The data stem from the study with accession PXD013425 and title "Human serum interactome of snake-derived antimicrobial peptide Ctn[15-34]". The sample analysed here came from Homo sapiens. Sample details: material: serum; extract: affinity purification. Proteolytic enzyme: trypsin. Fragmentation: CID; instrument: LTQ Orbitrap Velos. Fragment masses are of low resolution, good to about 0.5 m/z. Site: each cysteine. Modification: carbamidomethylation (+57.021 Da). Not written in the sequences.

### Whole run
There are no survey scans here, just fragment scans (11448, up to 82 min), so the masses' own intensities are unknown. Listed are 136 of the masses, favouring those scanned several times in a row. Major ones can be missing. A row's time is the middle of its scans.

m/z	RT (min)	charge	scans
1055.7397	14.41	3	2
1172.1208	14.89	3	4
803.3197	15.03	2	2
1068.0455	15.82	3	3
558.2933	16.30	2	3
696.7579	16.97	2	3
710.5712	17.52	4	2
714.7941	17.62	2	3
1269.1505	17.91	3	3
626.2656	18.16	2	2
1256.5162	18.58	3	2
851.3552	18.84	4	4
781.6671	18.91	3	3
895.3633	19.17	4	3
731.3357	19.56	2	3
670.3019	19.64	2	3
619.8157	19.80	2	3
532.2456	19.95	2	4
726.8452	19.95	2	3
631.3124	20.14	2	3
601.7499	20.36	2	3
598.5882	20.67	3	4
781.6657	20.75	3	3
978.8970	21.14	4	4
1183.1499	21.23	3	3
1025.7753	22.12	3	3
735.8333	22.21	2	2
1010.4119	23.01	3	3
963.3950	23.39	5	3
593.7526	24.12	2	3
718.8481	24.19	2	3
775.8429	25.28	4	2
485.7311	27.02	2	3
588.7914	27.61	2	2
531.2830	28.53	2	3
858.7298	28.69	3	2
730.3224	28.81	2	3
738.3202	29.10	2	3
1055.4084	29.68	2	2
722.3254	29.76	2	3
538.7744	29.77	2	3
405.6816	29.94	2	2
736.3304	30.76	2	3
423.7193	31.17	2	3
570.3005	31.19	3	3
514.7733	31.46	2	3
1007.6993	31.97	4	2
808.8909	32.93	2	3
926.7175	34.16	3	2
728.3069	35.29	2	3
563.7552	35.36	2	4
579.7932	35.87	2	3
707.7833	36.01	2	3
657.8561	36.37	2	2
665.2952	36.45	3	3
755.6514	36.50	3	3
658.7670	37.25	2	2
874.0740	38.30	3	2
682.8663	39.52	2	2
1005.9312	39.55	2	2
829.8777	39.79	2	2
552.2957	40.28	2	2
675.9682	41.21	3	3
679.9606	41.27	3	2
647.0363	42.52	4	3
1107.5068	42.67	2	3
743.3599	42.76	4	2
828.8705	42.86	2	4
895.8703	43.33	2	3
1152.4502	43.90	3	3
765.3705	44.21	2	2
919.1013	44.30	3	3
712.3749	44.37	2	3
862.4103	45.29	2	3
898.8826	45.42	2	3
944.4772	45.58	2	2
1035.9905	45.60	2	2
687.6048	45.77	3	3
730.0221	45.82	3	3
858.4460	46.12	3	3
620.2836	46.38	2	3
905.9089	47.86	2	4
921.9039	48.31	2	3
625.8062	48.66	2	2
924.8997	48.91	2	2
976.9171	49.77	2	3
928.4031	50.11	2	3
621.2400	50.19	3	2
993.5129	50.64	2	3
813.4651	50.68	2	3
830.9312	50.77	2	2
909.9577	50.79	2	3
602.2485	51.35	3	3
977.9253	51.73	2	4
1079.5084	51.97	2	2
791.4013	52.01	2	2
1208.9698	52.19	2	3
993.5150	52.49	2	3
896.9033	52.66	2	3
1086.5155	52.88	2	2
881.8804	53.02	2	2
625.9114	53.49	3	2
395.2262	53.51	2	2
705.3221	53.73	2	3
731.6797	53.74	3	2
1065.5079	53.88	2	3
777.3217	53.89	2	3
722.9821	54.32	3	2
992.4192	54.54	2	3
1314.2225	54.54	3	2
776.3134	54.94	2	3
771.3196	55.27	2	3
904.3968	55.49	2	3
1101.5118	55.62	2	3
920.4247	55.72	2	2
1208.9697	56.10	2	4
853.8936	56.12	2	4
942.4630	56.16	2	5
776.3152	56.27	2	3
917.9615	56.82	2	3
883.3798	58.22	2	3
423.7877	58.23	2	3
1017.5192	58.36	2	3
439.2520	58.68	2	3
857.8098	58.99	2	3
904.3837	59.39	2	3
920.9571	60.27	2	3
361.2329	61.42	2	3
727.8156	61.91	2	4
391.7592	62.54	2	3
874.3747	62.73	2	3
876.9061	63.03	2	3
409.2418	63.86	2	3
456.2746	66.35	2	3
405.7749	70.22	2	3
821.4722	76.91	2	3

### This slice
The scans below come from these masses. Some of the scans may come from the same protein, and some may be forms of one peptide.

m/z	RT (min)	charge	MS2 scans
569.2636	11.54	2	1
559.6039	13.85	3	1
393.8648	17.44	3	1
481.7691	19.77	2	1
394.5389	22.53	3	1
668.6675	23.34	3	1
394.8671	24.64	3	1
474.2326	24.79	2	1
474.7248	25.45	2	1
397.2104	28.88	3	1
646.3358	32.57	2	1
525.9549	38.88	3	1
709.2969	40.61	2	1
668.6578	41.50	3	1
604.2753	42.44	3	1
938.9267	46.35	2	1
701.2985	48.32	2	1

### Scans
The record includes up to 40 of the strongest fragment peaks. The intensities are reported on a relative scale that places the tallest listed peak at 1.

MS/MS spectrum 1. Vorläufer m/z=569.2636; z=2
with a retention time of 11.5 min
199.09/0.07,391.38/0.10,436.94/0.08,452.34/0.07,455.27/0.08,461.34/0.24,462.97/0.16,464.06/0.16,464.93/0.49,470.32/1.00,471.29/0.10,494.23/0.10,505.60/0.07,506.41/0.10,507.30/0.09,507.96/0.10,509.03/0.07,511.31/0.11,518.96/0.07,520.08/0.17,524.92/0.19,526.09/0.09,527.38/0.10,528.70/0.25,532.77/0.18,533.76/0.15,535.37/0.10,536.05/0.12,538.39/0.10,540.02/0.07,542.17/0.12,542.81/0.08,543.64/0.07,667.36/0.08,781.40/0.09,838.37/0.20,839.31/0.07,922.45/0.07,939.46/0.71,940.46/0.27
Putative peptide: VVTGNM(+15.99)GSNDK
P(correct): 99%
Other candidates: n/a
Fragment ions:
199.09/0.07 (b2+),391.38/0.10 (y7++),436.94/0.08 (none),452.34/0.07 (none),455.27/0.08 (none),461.34/0.24 (y9-H2O++),462.97/0.16 (none),464.06/0.16 (none),464.93/0.49 (none),470.32/1.00 (y9++),471.29/0.10 (b5+),494.23/0.10 (none),505.60/0.07 (none),506.41/0.10 (none),507.30/0.09 (none),507.96/0.10 (none),509.03/0.07 (none),511.31/0.11 (none),518.96/0.07 (none),520.08/0.17 (none),524.92/0.19 (none),526.09/0.09 (none),527.38/0.10 (none),528.70/0.25 (none),532.77/0.18 (none),533.76/0.15 (none),535.37/0.10 (none),536.05/0.12 (none),538.39/0.10 (none),540.02/0.07 (none),542.17/0.12 (none),542.81/0.08 (none),543.64/0.07 (none),667.36/0.08 (y6+),781.40/0.09 (y7+),838.37/0.20 (y8+),839.31/0.07 (y8+ iso1),922.45/0.07 (y9-NH3+),939.46/0.71 (y9+),940.46/0.27 (y9+ iso1)

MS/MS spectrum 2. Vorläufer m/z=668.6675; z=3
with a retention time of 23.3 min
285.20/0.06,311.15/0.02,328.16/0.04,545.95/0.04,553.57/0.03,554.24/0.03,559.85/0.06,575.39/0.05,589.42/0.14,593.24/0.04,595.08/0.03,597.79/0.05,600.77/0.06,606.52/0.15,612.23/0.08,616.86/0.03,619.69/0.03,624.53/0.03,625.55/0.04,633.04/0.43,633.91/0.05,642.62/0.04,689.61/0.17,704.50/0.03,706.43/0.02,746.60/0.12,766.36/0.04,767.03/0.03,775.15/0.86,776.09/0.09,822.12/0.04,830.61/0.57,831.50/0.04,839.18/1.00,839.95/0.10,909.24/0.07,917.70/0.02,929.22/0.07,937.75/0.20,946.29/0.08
Putative peptide: LGRQGN(+0.98)LSSSGNQEGSQKR
P(correct): 35%
Other candidates: LGR(+0.98)QGNLSSSGNQEGSQKR (20%); LGRQ(+0.98)GNLSSSGNQEGSQKR (15%); LGRQGNLSSSGN(+0.98)QEGSQKR (10%)
Same sequence; the site is what is uncertain.
Fragment ions, taking the likeliest candidate:
285.20/0.06 (y2-H2O+),311.15/0.02 (none),328.16/0.04 (none),545.95/0.04 (y10++),553.57/0.03 (none),554.24/0.03 (none),559.85/0.06 (none),575.39/0.05 (y5+),589.42/0.14 (y11++),593.24/0.04 (none),595.08/0.03 (none),597.79/0.05 (none),600.77/0.06 (none),606.52/0.15 (none),612.23/0.08 (y17+++),616.86/0.03 (none),619.69/0.03 (none),624.53/0.03 (none),625.55/0.04 (none),633.04/0.43 (y12++),633.91/0.05 (none),642.62/0.04 (none),689.61/0.17 (y13++),704.50/0.03 (y6+),706.43/0.02 (none),746.60/0.12 (y14++),766.36/0.04 (none),767.03/0.03 (none),775.15/0.86 (y15++),776.09/0.09 (none),822.12/0.04 (none),830.61/0.57 (y16-H2O++),831.50/0.04 (none),839.18/1.00 (y16++),839.95/0.10 (none),909.24/0.07 (none),917.70/0.02 (y17++),929.22/0.07 (none),937.75/0.20 (none),946.29/0.08 (none)

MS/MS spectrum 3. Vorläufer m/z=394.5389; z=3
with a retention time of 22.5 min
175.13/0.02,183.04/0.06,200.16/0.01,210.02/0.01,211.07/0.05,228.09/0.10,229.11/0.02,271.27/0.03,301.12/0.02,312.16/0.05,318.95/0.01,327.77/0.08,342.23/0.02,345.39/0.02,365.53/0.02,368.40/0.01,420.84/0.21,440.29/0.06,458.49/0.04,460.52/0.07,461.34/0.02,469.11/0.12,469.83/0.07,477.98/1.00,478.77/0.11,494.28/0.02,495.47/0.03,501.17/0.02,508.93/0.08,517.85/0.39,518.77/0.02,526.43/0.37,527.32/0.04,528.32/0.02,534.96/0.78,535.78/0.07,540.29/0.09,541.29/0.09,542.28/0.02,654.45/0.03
Putative peptide: LNNGEITQHR
P(correct): 99%
Other candidates: n/a
Fragment ions:
175.13/0.02 (none),183.04/0.06 (none),200.16/0.01 (none),210.02/0.01 (none),211.07/0.05 (b2-NH3+),228.09/0.10 (b2+),229.11/0.02 (none),271.27/0.03 (y4++),301.12/0.02 (none),312.16/0.05 (y2+),318.95/0.01 (none),327.77/0.08 (y5++),342.23/0.02 (none),345.39/0.02 (none),365.53/0.02 (none),368.40/0.01 (none),420.84/0.21 (y7++),440.29/0.06 (y3+),458.49/0.04 (none),460.52/0.07 (none),461.34/0.02 (none),469.11/0.12 (none),469.83/0.07 (none),477.98/1.00 (y8++),478.77/0.11 (none),494.28/0.02 (none),495.47/0.03 (none),501.17/0.02 (none),508.93/0.08 (none),517.85/0.39 (none),518.77/0.02 (none),526.43/0.37 (none),527.32/0.04 (none),528.32/0.02 (none),534.96/0.78 (y9++),535.78/0.07 (none),540.29/0.09 (none),541.29/0.09 (y4+),542.28/0.02 (y4+ iso1),654.45/0.03 (y5+)

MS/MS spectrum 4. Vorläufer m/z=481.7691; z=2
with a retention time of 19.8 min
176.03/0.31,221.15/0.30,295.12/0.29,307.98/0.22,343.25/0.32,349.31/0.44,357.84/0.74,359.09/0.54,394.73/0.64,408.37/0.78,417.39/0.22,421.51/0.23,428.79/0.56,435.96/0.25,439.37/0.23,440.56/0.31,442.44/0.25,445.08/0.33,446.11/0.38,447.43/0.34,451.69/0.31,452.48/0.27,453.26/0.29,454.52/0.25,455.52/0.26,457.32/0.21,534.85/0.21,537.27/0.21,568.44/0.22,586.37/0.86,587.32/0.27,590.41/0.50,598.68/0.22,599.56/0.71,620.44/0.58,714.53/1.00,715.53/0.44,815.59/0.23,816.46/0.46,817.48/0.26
Putative peptide: FTKENPVK
P(correct): 99%
Other candidates: n/a
Fragment ions:
176.03/0.31 (none),221.15/0.30 (a2+),295.12/0.29 (none),307.98/0.22 (none),343.25/0.32 (y3+),349.31/0.44 (a3+),357.84/0.74 (y6++),359.09/0.54 (none),394.73/0.64 (none),408.37/0.78 (y7++),417.39/0.22 (none),421.51/0.23 (none),428.79/0.56 (none),435.96/0.25 (none),439.37/0.23 (none),440.56/0.31 (none),442.44/0.25 (none),445.08/0.33 (none),446.11/0.38 (none),447.43/0.34 (none),451.69/0.31 (none),452.48/0.27 (none),453.26/0.29 (none),454.52/0.25 (none),455.52/0.26 (none),457.32/0.21 (y4+),534.85/0.21 (none),537.27/0.21 (none),568.44/0.22 (y5-H2O+),586.37/0.86 (y5+),587.32/0.27 (y5+ iso1),590.41/0.50 (none),598.68/0.22 (none),599.56/0.71 (none),620.44/0.58 (b5+),714.53/1.00 (y6+),715.53/0.44 (y6+ iso1),815.59/0.23 (y7+),816.46/0.46 (b7+),817.48/0.26 (b7+ iso1)

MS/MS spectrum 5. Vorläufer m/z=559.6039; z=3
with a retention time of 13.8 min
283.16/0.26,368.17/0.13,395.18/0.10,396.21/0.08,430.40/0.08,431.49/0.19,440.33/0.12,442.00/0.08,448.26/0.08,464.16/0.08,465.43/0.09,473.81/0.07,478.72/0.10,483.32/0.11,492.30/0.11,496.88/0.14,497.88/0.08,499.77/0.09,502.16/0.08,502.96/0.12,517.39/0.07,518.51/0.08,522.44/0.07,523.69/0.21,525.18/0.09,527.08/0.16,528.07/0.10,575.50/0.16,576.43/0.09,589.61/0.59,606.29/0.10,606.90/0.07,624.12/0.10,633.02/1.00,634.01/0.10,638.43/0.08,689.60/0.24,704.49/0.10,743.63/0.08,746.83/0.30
Putative peptide: QGNLSSSGNQEGSQKR
P(correct): 99%
Other candidates: n/a
Fragment ions:
283.16/0.26 (none),368.17/0.13 (none),395.18/0.10 (none),396.21/0.08 (none),430.40/0.08 (none),431.49/0.19 (y3+),440.33/0.12 (none),442.00/0.08 (none),448.26/0.08 (none),464.16/0.08 (none),465.43/0.09 (none),473.81/0.07 (y8++),478.72/0.10 (none),483.32/0.11 (b5-NH3+),492.30/0.11 (none),496.88/0.14 (none),497.88/0.08 (none),499.77/0.09 (none),502.16/0.08 (none),502.96/0.12 (none),517.39/0.07 (none),518.51/0.08 (y4+),522.44/0.07 (none),523.69/0.21 (none),525.18/0.09 (none),527.08/0.16 (none),528.07/0.10 (none),575.50/0.16 (y5+),576.43/0.09 (none),589.61/0.59 (y11++),606.29/0.10 (none),606.90/0.07 (none),624.12/0.10 (b13++ or y12-H2O++),633.02/1.00 (y12++),634.01/0.10 (none),638.43/0.08 (none),689.60/0.24 (y13++),704.49/0.10 (y6+),743.63/0.08 (none),746.83/0.30 (y14++)

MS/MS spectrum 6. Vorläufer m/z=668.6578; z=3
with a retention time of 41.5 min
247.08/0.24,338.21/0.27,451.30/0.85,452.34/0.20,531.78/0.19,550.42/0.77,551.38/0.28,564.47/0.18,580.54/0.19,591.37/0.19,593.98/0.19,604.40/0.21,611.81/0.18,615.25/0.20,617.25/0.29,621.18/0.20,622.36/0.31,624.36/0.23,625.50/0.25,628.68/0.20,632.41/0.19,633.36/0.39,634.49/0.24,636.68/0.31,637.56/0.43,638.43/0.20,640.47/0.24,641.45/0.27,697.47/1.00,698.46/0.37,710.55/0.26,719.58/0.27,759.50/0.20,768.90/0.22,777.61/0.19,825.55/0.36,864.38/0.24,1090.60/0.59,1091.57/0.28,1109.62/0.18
Putative peptide: KYN(+0.98)SQNQSNNQFVLYR
P(correct): 35%
Other candidates: KYNSQN(+0.98)QSNNQFVLYR (35%); KYNSQ(+0.98)NQSNNQFVLYR (15%); KYNSQNQ(+0.98)SNNQFVLYR (10%)
Same sequence; the site is what is uncertain.
Fragment ions, taking the likeliest candidate:
247.08/0.24 (none),338.21/0.27 (y2+),451.30/0.85 (y3+),452.34/0.20 (y3+ iso1),531.78/0.19 (none),550.42/0.77 (y4+),551.38/0.28 (y4+ iso1),564.47/0.18 (none),580.54/0.19 (none),591.37/0.19 (none),593.98/0.19 (none),604.40/0.21 (b5-H2O+),611.81/0.18 (none),615.25/0.20 (none),617.25/0.29 (none),621.18/0.20 (none),622.36/0.31 (b5+),624.36/0.23 (none),625.50/0.25 (none),628.68/0.20 (none),632.41/0.19 (none),633.36/0.39 (none),634.49/0.24 (none),636.68/0.31 (none),637.56/0.43 (none),638.43/0.20 (none),640.47/0.24 (none),641.45/0.27 (none),697.47/1.00 (y5+),698.46/0.37 (y5+ iso1),710.55/0.26 (none),719.58/0.27 (none),759.50/0.20 (none),768.90/0.22 (none),777.61/0.19 (b13++),825.55/0.36 (y6+),864.38/0.24 (b7+),1090.60/0.59 (none),1091.57/0.28 (none),1109.62/0.18 (none)

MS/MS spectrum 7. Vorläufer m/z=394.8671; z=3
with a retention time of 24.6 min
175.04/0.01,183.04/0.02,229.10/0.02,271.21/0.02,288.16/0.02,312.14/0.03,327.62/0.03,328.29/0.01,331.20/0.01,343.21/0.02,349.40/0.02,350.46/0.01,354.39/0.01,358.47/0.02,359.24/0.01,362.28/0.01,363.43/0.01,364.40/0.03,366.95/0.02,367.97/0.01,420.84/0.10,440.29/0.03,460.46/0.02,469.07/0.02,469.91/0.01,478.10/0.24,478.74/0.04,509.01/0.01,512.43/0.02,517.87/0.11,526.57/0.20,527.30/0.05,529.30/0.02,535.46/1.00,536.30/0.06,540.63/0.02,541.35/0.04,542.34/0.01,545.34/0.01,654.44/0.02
Relative to scan 3, this peptide measures about 0.98 Da heavier. Recurring here: that scan's y2+, y3+, y4+, y4++, y5++, y7++, y8++ and y9++.
Putative peptide: LN(+0.98)NGEITQHR
P(correct): 55%
Other candidates: LNN(+0.98)GEITQHR (45%)
Same sequence; the site is what is uncertain.
Fragment ions, taking the likeliest candidate:
175.04/0.01 (none),183.04/0.02 (none),229.10/0.02 (b2+),271.21/0.02 (y4++),288.16/0.02 (none),312.14/0.03 (y2+),327.62/0.03 (y5++),328.29/0.01 (none),331.20/0.01 (none),343.21/0.02 (none),349.40/0.02 (none),350.46/0.01 (none),354.39/0.01 (none),358.47/0.02 (none),359.24/0.01 (none),362.28/0.01 (none),363.43/0.01 (none),364.40/0.03 (none),366.95/0.02 (none),367.97/0.01 (none),420.84/0.10 (y7++),440.29/0.03 (y3+),460.46/0.02 (none),469.07/0.02 (none),469.91/0.01 (none),478.10/0.24 (y8++),478.74/0.04 (none),509.01/0.01 (none),512.43/0.02 (none),517.87/0.11 (none),526.57/0.20 (y9-H2O++),527.30/0.05 (none),529.30/0.02 (none),535.46/1.00 (y9++),536.30/0.06 (none),540.63/0.02 (none),541.35/0.04 (y4+),542.34/0.01 (y4+ iso1),545.34/0.01 (none),654.44/0.02 (none)

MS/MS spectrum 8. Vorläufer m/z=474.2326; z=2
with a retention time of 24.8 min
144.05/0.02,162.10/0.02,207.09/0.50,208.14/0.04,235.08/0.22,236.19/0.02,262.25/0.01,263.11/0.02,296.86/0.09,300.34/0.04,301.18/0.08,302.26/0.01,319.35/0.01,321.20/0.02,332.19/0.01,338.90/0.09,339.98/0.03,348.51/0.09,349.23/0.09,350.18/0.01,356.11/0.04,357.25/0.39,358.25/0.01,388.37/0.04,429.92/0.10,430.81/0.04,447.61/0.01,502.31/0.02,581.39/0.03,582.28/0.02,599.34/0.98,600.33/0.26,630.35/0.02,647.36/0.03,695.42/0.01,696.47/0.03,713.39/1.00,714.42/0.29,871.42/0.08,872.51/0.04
Putative peptide: SFNPNSPGK
P(correct): 99%
Other candidates: n/a
Fragment ions:
144.05/0.02 (none),162.10/0.02 (none),207.09/0.50 (a2+),208.14/0.04 (none),235.08/0.22 (b2+),236.19/0.02 (none),262.25/0.01 (none),263.11/0.02 (none),296.86/0.09 (none),300.34/0.04 (y6++),301.18/0.08 (y3+),302.26/0.01 (none),319.35/0.01 (none),321.20/0.02 (a3+),332.19/0.01 (b3-NH3+),338.90/0.09 (none),339.98/0.03 (none),348.51/0.09 (y7-H2O++),349.23/0.09 (b3+),350.18/0.01 (b3+ iso1),356.11/0.04 (none),357.25/0.39 (y7++),358.25/0.01 (none),388.37/0.04 (y4+),429.92/0.10 (none),430.81/0.04 (none),447.61/0.01 (none),502.31/0.02 (none),581.39/0.03 (y6-H2O+),582.28/0.02 (none),599.34/0.98 (y6+),600.33/0.26 (y6+ iso1),630.35/0.02 (b6-NH3+),647.36/0.03 (b6+),695.42/0.01 (y7-H2O+),696.47/0.03 (y7-NH3+),713.39/1.00 (y7+),714.42/0.29 (y7+ iso1),871.42/0.08 (none),872.51/0.04 (none)

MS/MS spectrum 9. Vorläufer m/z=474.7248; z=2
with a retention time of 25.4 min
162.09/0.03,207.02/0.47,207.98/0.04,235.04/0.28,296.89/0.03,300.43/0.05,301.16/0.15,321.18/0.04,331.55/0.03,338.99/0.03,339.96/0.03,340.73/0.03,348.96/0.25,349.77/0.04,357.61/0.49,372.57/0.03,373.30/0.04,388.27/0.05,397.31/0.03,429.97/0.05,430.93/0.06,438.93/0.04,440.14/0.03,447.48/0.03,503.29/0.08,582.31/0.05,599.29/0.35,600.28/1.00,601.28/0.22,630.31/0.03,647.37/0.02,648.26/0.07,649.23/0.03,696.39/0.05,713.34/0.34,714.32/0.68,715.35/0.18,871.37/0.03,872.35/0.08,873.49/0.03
Compared with scan 8, this peptide measures about 0.98 Da heavier. The peaks in common include that scan's b2+, y3+, y4+ and y7++.
Putative peptide: SFNPN(+0.98)SPGK
P(correct): 95%
Other candidates: n/a
Fragment ions:
162.09/0.03 (none),207.02/0.47 (a2+),207.98/0.04 (none),235.04/0.28 (b2+),296.89/0.03 (none),300.43/0.05 (none),301.16/0.15 (y3+),321.18/0.04 (a3+),331.55/0.03 (none),338.99/0.03 (none),339.96/0.03 (none),340.73/0.03 (none),348.96/0.25 (b3+ or y7-H2O++),349.77/0.04 (none),357.61/0.49 (y7++),372.57/0.03 (none),373.30/0.04 (none),388.27/0.05 (y4+),397.31/0.03 (none),429.97/0.05 (none),430.93/0.06 (none),438.93/0.04 (none),440.14/0.03 (none),447.48/0.03 (none),503.29/0.08 (y5+),582.31/0.05 (y6-H2O+),599.29/0.35 (none),600.28/1.00 (y6+),601.28/0.22 (y6+ iso1),630.31/0.03 (b6-H2O+),647.37/0.02 (none),648.26/0.07 (b6+),649.23/0.03 (b6+ iso1),696.39/0.05 (y7-H2O+),713.34/0.34 (none),714.32/0.68 (y7+),715.35/0.18 (y7+ iso1),871.37/0.03 (none),872.35/0.08 (none),873.49/0.03 (none)

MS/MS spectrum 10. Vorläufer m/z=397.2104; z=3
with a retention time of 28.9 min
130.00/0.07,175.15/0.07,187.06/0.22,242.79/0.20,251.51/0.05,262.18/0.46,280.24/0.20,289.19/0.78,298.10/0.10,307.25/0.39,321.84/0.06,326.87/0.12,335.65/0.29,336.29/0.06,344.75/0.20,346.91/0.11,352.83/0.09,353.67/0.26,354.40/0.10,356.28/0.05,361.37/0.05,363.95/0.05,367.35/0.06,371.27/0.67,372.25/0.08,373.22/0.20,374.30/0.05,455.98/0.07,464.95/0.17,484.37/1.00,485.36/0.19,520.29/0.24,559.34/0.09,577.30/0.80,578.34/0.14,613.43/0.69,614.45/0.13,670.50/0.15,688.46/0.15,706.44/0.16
Putative peptide: AVKQGESEVSR
P(correct): 99%
Other candidates: n/a
Fragment ions:
130.00/0.07 (none),175.15/0.07 (y1+),187.06/0.22 (none),242.79/0.20 (b5++),251.51/0.05 (none),262.18/0.46 (y2+),280.24/0.20 (y5-H2O++),289.19/0.78 (y5++),298.10/0.10 (none),307.25/0.39 (b6++),321.84/0.06 (none),326.87/0.12 (none),335.65/0.29 (none),336.29/0.06 (none),344.75/0.20 (y6-H2O++),346.91/0.11 (none),352.83/0.09 (none),353.67/0.26 (y6++),354.40/0.10 (none),356.28/0.05 (none),361.37/0.05 (y3+),363.95/0.05 (none),367.35/0.06 (none),371.27/0.67 (none),372.25/0.08 (none),373.22/0.20 (none),374.30/0.05 (none),455.98/0.07 (b9-H2O++),464.95/0.17 (b9++),484.37/1.00 (b5+),485.36/0.19 (b5+ iso1),520.29/0.24 (none),559.34/0.09 (none),577.30/0.80 (y5+),578.34/0.14 (y5+ iso1),613.43/0.69 (b6+),614.45/0.13 (b6+ iso1),670.50/0.15 (none),688.46/0.15 (none),706.44/0.16 (y6+)

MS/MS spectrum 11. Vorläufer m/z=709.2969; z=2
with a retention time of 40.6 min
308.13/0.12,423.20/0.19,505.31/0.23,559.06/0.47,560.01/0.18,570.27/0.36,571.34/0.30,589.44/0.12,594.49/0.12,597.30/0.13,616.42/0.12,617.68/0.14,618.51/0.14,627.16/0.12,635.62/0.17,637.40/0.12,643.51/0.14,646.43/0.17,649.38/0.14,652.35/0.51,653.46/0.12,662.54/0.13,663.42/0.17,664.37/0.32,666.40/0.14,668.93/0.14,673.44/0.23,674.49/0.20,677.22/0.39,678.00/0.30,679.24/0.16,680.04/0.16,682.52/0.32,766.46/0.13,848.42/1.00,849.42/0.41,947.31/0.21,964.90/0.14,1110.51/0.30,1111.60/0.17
Putative peptide: FCDM(+15.99)PVFENSR
P(correct): 99%
Other candidates: n/a
Fragment ions:
308.13/0.12 (b2+),423.20/0.19 (b3+),505.31/0.23 (y4+),559.06/0.47 (none),560.01/0.18 (none),570.27/0.36 (b4+),571.34/0.30 (none),589.44/0.12 (none),594.49/0.12 (none),597.30/0.13 (none),616.42/0.12 (none),617.68/0.14 (none),618.51/0.14 (none),627.16/0.12 (none),635.62/0.17 (none),637.40/0.12 (none),643.51/0.14 (none),646.43/0.17 (none),649.38/0.14 (none),652.35/0.51 (y5+),653.46/0.12 (y5+ iso1),662.54/0.13 (none),663.42/0.17 (none),664.37/0.32 (none),666.40/0.14 (none),668.93/0.14 (none),673.44/0.23 (none),674.49/0.20 (none),677.22/0.39 (none),678.00/0.30 (none),679.24/0.16 (none),680.04/0.16 (none),682.52/0.32 (none),766.46/0.13 (b6+),848.42/1.00 (y7+),849.42/0.41 (y7+ iso1),947.31/0.21 (none),964.90/0.14 (none),1110.51/0.30 (y9+),1111.60/0.17 (y9+ iso1)

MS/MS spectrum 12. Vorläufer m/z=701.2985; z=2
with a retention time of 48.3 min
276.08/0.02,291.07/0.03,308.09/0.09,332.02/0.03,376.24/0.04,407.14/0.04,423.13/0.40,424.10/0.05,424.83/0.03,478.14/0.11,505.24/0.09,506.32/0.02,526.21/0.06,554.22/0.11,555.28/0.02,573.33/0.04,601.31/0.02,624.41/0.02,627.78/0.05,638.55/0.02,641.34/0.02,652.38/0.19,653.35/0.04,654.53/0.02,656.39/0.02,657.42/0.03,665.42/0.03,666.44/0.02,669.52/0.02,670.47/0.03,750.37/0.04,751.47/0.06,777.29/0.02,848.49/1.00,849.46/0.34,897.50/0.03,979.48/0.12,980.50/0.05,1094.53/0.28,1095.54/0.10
Compared with scan 11, the neutral mass is about 16.00 Da lighter. Recurring here: scan 11's b2+, b3+, y4+, y5+ and y7+. Moved by the same mass: scan 11's b4+ to 554.22, b6+ to 750.37, y9+ to 1094.53.
Putative peptide: FCDMPVFENSR
P(correct): 99%
Other candidates: n/a
Fragment ions:
276.08/0.02 (none),291.07/0.03 (b2-NH3+),308.09/0.09 (b2+),332.02/0.03 (none),376.24/0.04 (y3+),407.14/0.04 (none),423.13/0.40 (b3+),424.10/0.05 (b3+ iso1),424.83/0.03 (y7++),478.14/0.11 (none),505.24/0.09 (y4+),506.32/0.02 (y4+ iso1),526.21/0.06 (a4+),554.22/0.11 (b4+),555.28/0.02 (b4+ iso1),573.33/0.04 (none),601.31/0.02 (none),624.41/0.02 (none),627.78/0.05 (y10++),638.55/0.02 (none),641.34/0.02 (none),652.38/0.19 (y5+),653.35/0.04 (y5+ iso1),654.53/0.02 (none),656.39/0.02 (none),657.42/0.03 (none),665.42/0.03 (none),666.44/0.02 (none),669.52/0.02 (none),670.47/0.03 (none),750.37/0.04 (b6+),751.47/0.06 (y6+),777.29/0.02 (none),848.49/1.00 (y7+),849.46/0.34 (y7+ iso1),897.50/0.03 (b7+),979.48/0.12 (y8+),980.50/0.05 (y8+ iso1),1094.53/0.28 (y9+),1095.54/0.10 (y9+ iso1)

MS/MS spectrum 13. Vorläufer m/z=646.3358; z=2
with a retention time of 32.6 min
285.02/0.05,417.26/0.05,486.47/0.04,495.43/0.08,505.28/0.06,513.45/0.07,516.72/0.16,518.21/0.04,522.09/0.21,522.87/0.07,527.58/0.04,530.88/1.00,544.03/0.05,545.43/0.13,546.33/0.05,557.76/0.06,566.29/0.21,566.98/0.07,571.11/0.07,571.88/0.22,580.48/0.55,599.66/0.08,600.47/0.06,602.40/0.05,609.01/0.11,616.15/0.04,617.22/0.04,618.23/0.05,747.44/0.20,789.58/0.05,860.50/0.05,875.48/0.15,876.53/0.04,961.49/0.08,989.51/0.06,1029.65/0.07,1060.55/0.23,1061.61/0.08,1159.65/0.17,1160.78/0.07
Putative peptide: YVNKEIQNAVN
P(correct): 99%
Other candidates: n/a
Fragment ions:
285.02/0.05 (none),417.26/0.05 (y4+),486.47/0.04 (none),495.43/0.08 (b8++),505.28/0.06 (b4+),513.45/0.07 (none),516.72/0.16 (none),518.21/0.04 (none),522.09/0.21 (none),522.87/0.07 (none),527.58/0.04 (none),530.88/1.00 (b9++),544.03/0.05 (none),545.43/0.13 (y5+),546.33/0.05 (y5+ iso1),557.76/0.06 (none),566.29/0.21 (none),566.98/0.07 (none),571.11/0.07 (none),571.88/0.22 (none),580.48/0.55 (b10++),599.66/0.08 (none),600.47/0.06 (none),602.40/0.05 (none),609.01/0.11 (none),616.15/0.04 (none),617.22/0.04 (none),618.23/0.05 (none),747.44/0.20 (b6+),789.58/0.05 (none),860.50/0.05 (none),875.48/0.15 (b7+),876.53/0.04 (b7+ iso1),961.49/0.08 (a8+),989.51/0.06 (b8+),1029.65/0.07 (y9+),1060.55/0.23 (b9+),1061.61/0.08 (b9+ iso1),1159.65/0.17 (b10+),1160.78/0.07 (b10+ iso1)

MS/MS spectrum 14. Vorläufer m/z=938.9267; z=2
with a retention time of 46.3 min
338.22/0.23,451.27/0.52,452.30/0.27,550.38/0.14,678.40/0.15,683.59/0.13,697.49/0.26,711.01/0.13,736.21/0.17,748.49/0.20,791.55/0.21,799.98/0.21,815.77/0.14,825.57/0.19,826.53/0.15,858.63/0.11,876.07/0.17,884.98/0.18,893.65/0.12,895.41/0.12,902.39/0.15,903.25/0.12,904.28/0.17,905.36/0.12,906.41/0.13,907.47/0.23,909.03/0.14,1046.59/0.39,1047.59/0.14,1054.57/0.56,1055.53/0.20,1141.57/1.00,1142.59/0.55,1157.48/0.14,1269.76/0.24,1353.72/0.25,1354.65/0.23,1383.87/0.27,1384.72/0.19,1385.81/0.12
Putative peptide: YN(+0.98)SQNQSNN(+0.98)QFVLYR
P(correct): 30%
Other candidates: YNSQN(+0.98)QSNN(+0.98)QFVLYR (15%); YN(+0.98)SQNQSN(+0.98)NQFVLYR (15%); YN(+0.98)SQNQSNNQ(+0.98)FVLYR (10%)
Same sequence; the site is what is uncertain.
Fragment ions, taking the likeliest candidate:
338.22/0.23 (y2+ or a3+),451.27/0.52 (y3+),452.30/0.27 (none),550.38/0.14 (y4+),678.40/0.15 (none),683.59/0.13 (none),697.49/0.26 (y5+),711.01/0.13 (none),736.21/0.17 (b6+),748.49/0.20 (none),791.55/0.21 (none),799.98/0.21 (y13++),815.77/0.14 (none),825.57/0.19 (y6+),826.53/0.15 (none),858.63/0.11 (none),876.07/0.17 (none),884.98/0.18 (none),893.65/0.12 (none),895.41/0.12 (none),902.39/0.15 (none),903.25/0.12 (none),904.28/0.17 (none),905.36/0.12 (none),906.41/0.13 (none),907.47/0.23 (none),909.03/0.14 (none),1046.59/0.39 (none),1047.59/0.14 (none),1054.57/0.56 (y8+),1055.53/0.20 (y8+ iso1),1141.57/1.00 (y9+),1142.59/0.55 (y9+ iso1),1157.48/0.14 (none),1269.76/0.24 (y10+),1353.72/0.25 (none),1354.65/0.23 (none),1383.87/0.27 (y11+),1384.72/0.19 (y11+ iso1),1385.81/0.12 (none)

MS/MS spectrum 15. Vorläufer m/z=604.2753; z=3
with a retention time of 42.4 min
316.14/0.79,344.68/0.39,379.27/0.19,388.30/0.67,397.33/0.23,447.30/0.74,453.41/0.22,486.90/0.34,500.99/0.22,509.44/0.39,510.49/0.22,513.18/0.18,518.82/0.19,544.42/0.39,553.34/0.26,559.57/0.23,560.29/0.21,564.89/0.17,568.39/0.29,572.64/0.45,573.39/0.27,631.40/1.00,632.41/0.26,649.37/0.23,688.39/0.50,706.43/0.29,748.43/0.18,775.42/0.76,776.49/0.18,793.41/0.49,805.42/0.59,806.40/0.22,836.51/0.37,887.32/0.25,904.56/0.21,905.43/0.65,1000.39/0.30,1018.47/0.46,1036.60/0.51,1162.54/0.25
Putative peptide: none found

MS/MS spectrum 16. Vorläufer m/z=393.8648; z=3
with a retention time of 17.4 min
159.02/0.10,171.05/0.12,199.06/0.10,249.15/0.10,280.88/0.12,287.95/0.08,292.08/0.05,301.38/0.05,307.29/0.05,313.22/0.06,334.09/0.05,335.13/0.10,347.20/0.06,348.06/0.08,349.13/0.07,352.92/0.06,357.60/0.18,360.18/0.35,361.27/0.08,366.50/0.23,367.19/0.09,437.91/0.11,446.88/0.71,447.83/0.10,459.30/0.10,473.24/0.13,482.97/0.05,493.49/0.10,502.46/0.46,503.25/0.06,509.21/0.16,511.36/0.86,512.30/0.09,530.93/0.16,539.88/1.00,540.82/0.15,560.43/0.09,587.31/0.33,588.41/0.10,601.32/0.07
Putative peptide: TGECTATVGKR
P(correct): 99%
Other candidates: n/a
Fragment ions:
159.02/0.10 (b2+),171.05/0.12 (none),199.06/0.10 (none),249.15/0.10 (none),280.88/0.12 (y5++),287.95/0.08 (b3+),292.08/0.05 (none),301.38/0.05 (none),307.29/0.05 (y6-H2O++),313.22/0.06 (none),334.09/0.05 (none),335.13/0.10 (none),347.20/0.06 (none),348.06/0.08 (none),349.13/0.07 (none),352.92/0.06 (none),357.60/0.18 (none),360.18/0.35 (y3+),361.27/0.08 (none),366.50/0.23 (none),367.19/0.09 (y7++),437.91/0.11 (none),446.88/0.71 (y8++),447.83/0.10 (none),459.30/0.10 (y4+),473.24/0.13 (none),482.97/0.05 (none),493.49/0.10 (none),502.46/0.46 (none),503.25/0.06 (none),509.21/0.16 (none),511.36/0.86 (y9++),512.30/0.09 (none),530.93/0.16 (none),539.88/1.00 (y10++),540.82/0.15 (none),560.43/0.09 (y5+),587.31/0.33 (none),588.41/0.10 (none),601.32/0.07 (none)

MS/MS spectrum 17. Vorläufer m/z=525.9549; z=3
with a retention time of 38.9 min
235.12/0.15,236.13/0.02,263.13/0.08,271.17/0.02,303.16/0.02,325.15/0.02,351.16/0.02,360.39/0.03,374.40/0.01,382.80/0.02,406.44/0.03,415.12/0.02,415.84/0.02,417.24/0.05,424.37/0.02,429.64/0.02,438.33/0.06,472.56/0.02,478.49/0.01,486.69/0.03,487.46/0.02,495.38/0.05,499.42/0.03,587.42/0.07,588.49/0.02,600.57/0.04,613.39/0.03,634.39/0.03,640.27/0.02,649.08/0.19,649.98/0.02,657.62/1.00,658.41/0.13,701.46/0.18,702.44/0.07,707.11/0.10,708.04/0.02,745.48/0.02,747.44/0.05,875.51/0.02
Relative to scan 13, the neutral mass is about 284.19 Da heavier. The peaks in common include that scan's b6+, b7+ and b8++. Moved by the same mass: that scan's y4+ to 701.46 (y7+ here).
Putative peptide: YVNKEIQNAVNGVK
P(correct): 99%
Other candidates: n/a
Fragment ions:
235.12/0.15 (a2+),236.13/0.02 (none),263.13/0.08 (b2+),271.17/0.02 (none),303.16/0.02 (none),325.15/0.02 (none),351.16/0.02 (none),360.39/0.03 (none),374.40/0.01 (none),382.80/0.02 (none),406.44/0.03 (none),415.12/0.02 (y8++),415.84/0.02 (none),417.24/0.05 (y4+),424.37/0.02 (none),429.64/0.02 (none),438.33/0.06 (b7++),472.56/0.02 (none),478.49/0.01 (none),486.69/0.03 (none),487.46/0.02 (none),495.38/0.05 (b8++),499.42/0.03 (y5-NH3+),587.42/0.07 (y6+),588.49/0.02 (y6+ iso1),600.57/0.04 (y11++),613.39/0.03 (none),634.39/0.03 (b5+),640.27/0.02 (none),649.08/0.19 (none),649.98/0.02 (none),657.62/1.00 (y12++),658.41/0.13 (none),701.46/0.18 (y7+),702.44/0.07 (y7+ iso1),707.11/0.10 (y13++),708.04/0.02 (none),745.48/0.02 (none),747.44/0.05 (b6+),875.51/0.02 (b7+)

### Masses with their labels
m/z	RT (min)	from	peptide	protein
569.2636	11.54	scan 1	VVTGNM(+15.99)GSNDK	DSG1, a contaminant
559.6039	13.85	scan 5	QGNLSSSGNQEGSQKR	FLG2, a contaminant
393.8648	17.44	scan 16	TGECTATVGKR	KNG1
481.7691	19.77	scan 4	FTKENPVK	CDSN, a contaminant
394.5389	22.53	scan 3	LNNGEITQHR	C4BPA
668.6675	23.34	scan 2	LGRQGN(+0.98)LSSSGNQEGSQKR (site uncertain)	FLG2, a contaminant
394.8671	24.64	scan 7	LN(+0.98)NGEITQHR (site uncertain)	C4BPA
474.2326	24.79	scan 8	SFNPNSPGK	PON1
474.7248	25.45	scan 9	SFNPN(+0.98)SPGK	PON1
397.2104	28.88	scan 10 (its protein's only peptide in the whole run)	AVKQGESEVSR	CKAP4 (rests on one peptide)
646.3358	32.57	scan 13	YVNKEIQNAVN	CLU
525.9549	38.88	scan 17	YVNKEIQNAVNGVK	CLU
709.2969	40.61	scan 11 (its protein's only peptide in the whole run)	FCDM(+15.99)PVFENSR	CFHR4 (rests on one peptide)
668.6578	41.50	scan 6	KYN(+0.98)SQNQSNNQFVLYR (site uncertain)	KNG1
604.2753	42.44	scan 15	unlabelled	-
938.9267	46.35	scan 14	YN(+0.98)SQNQSNN(+0.98)QFVLYR (only a guess)	KNG1, if the peptide is right
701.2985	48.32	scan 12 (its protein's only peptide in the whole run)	FCDMPVFENSR	CFHR4 (rests on one peptide)

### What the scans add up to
- Scans 2 and 5: 2 peptides of Filaggrin-2 (FLG2, Q5D862), a common contaminant. These scans cover residues 162-180 of its 2391 residues.
- Scans 6 and 16: 2 peptides of Kininogen-1 (KNG1, P01042). These scans cover residues 43-58 and 104-114 of its 644 residues. Scan 14 may belong here too.
- Scans 13 and 17: 2 peptides of Clusterin (CLU, P10909). These scans cover residues 41-54 of its 449 residues.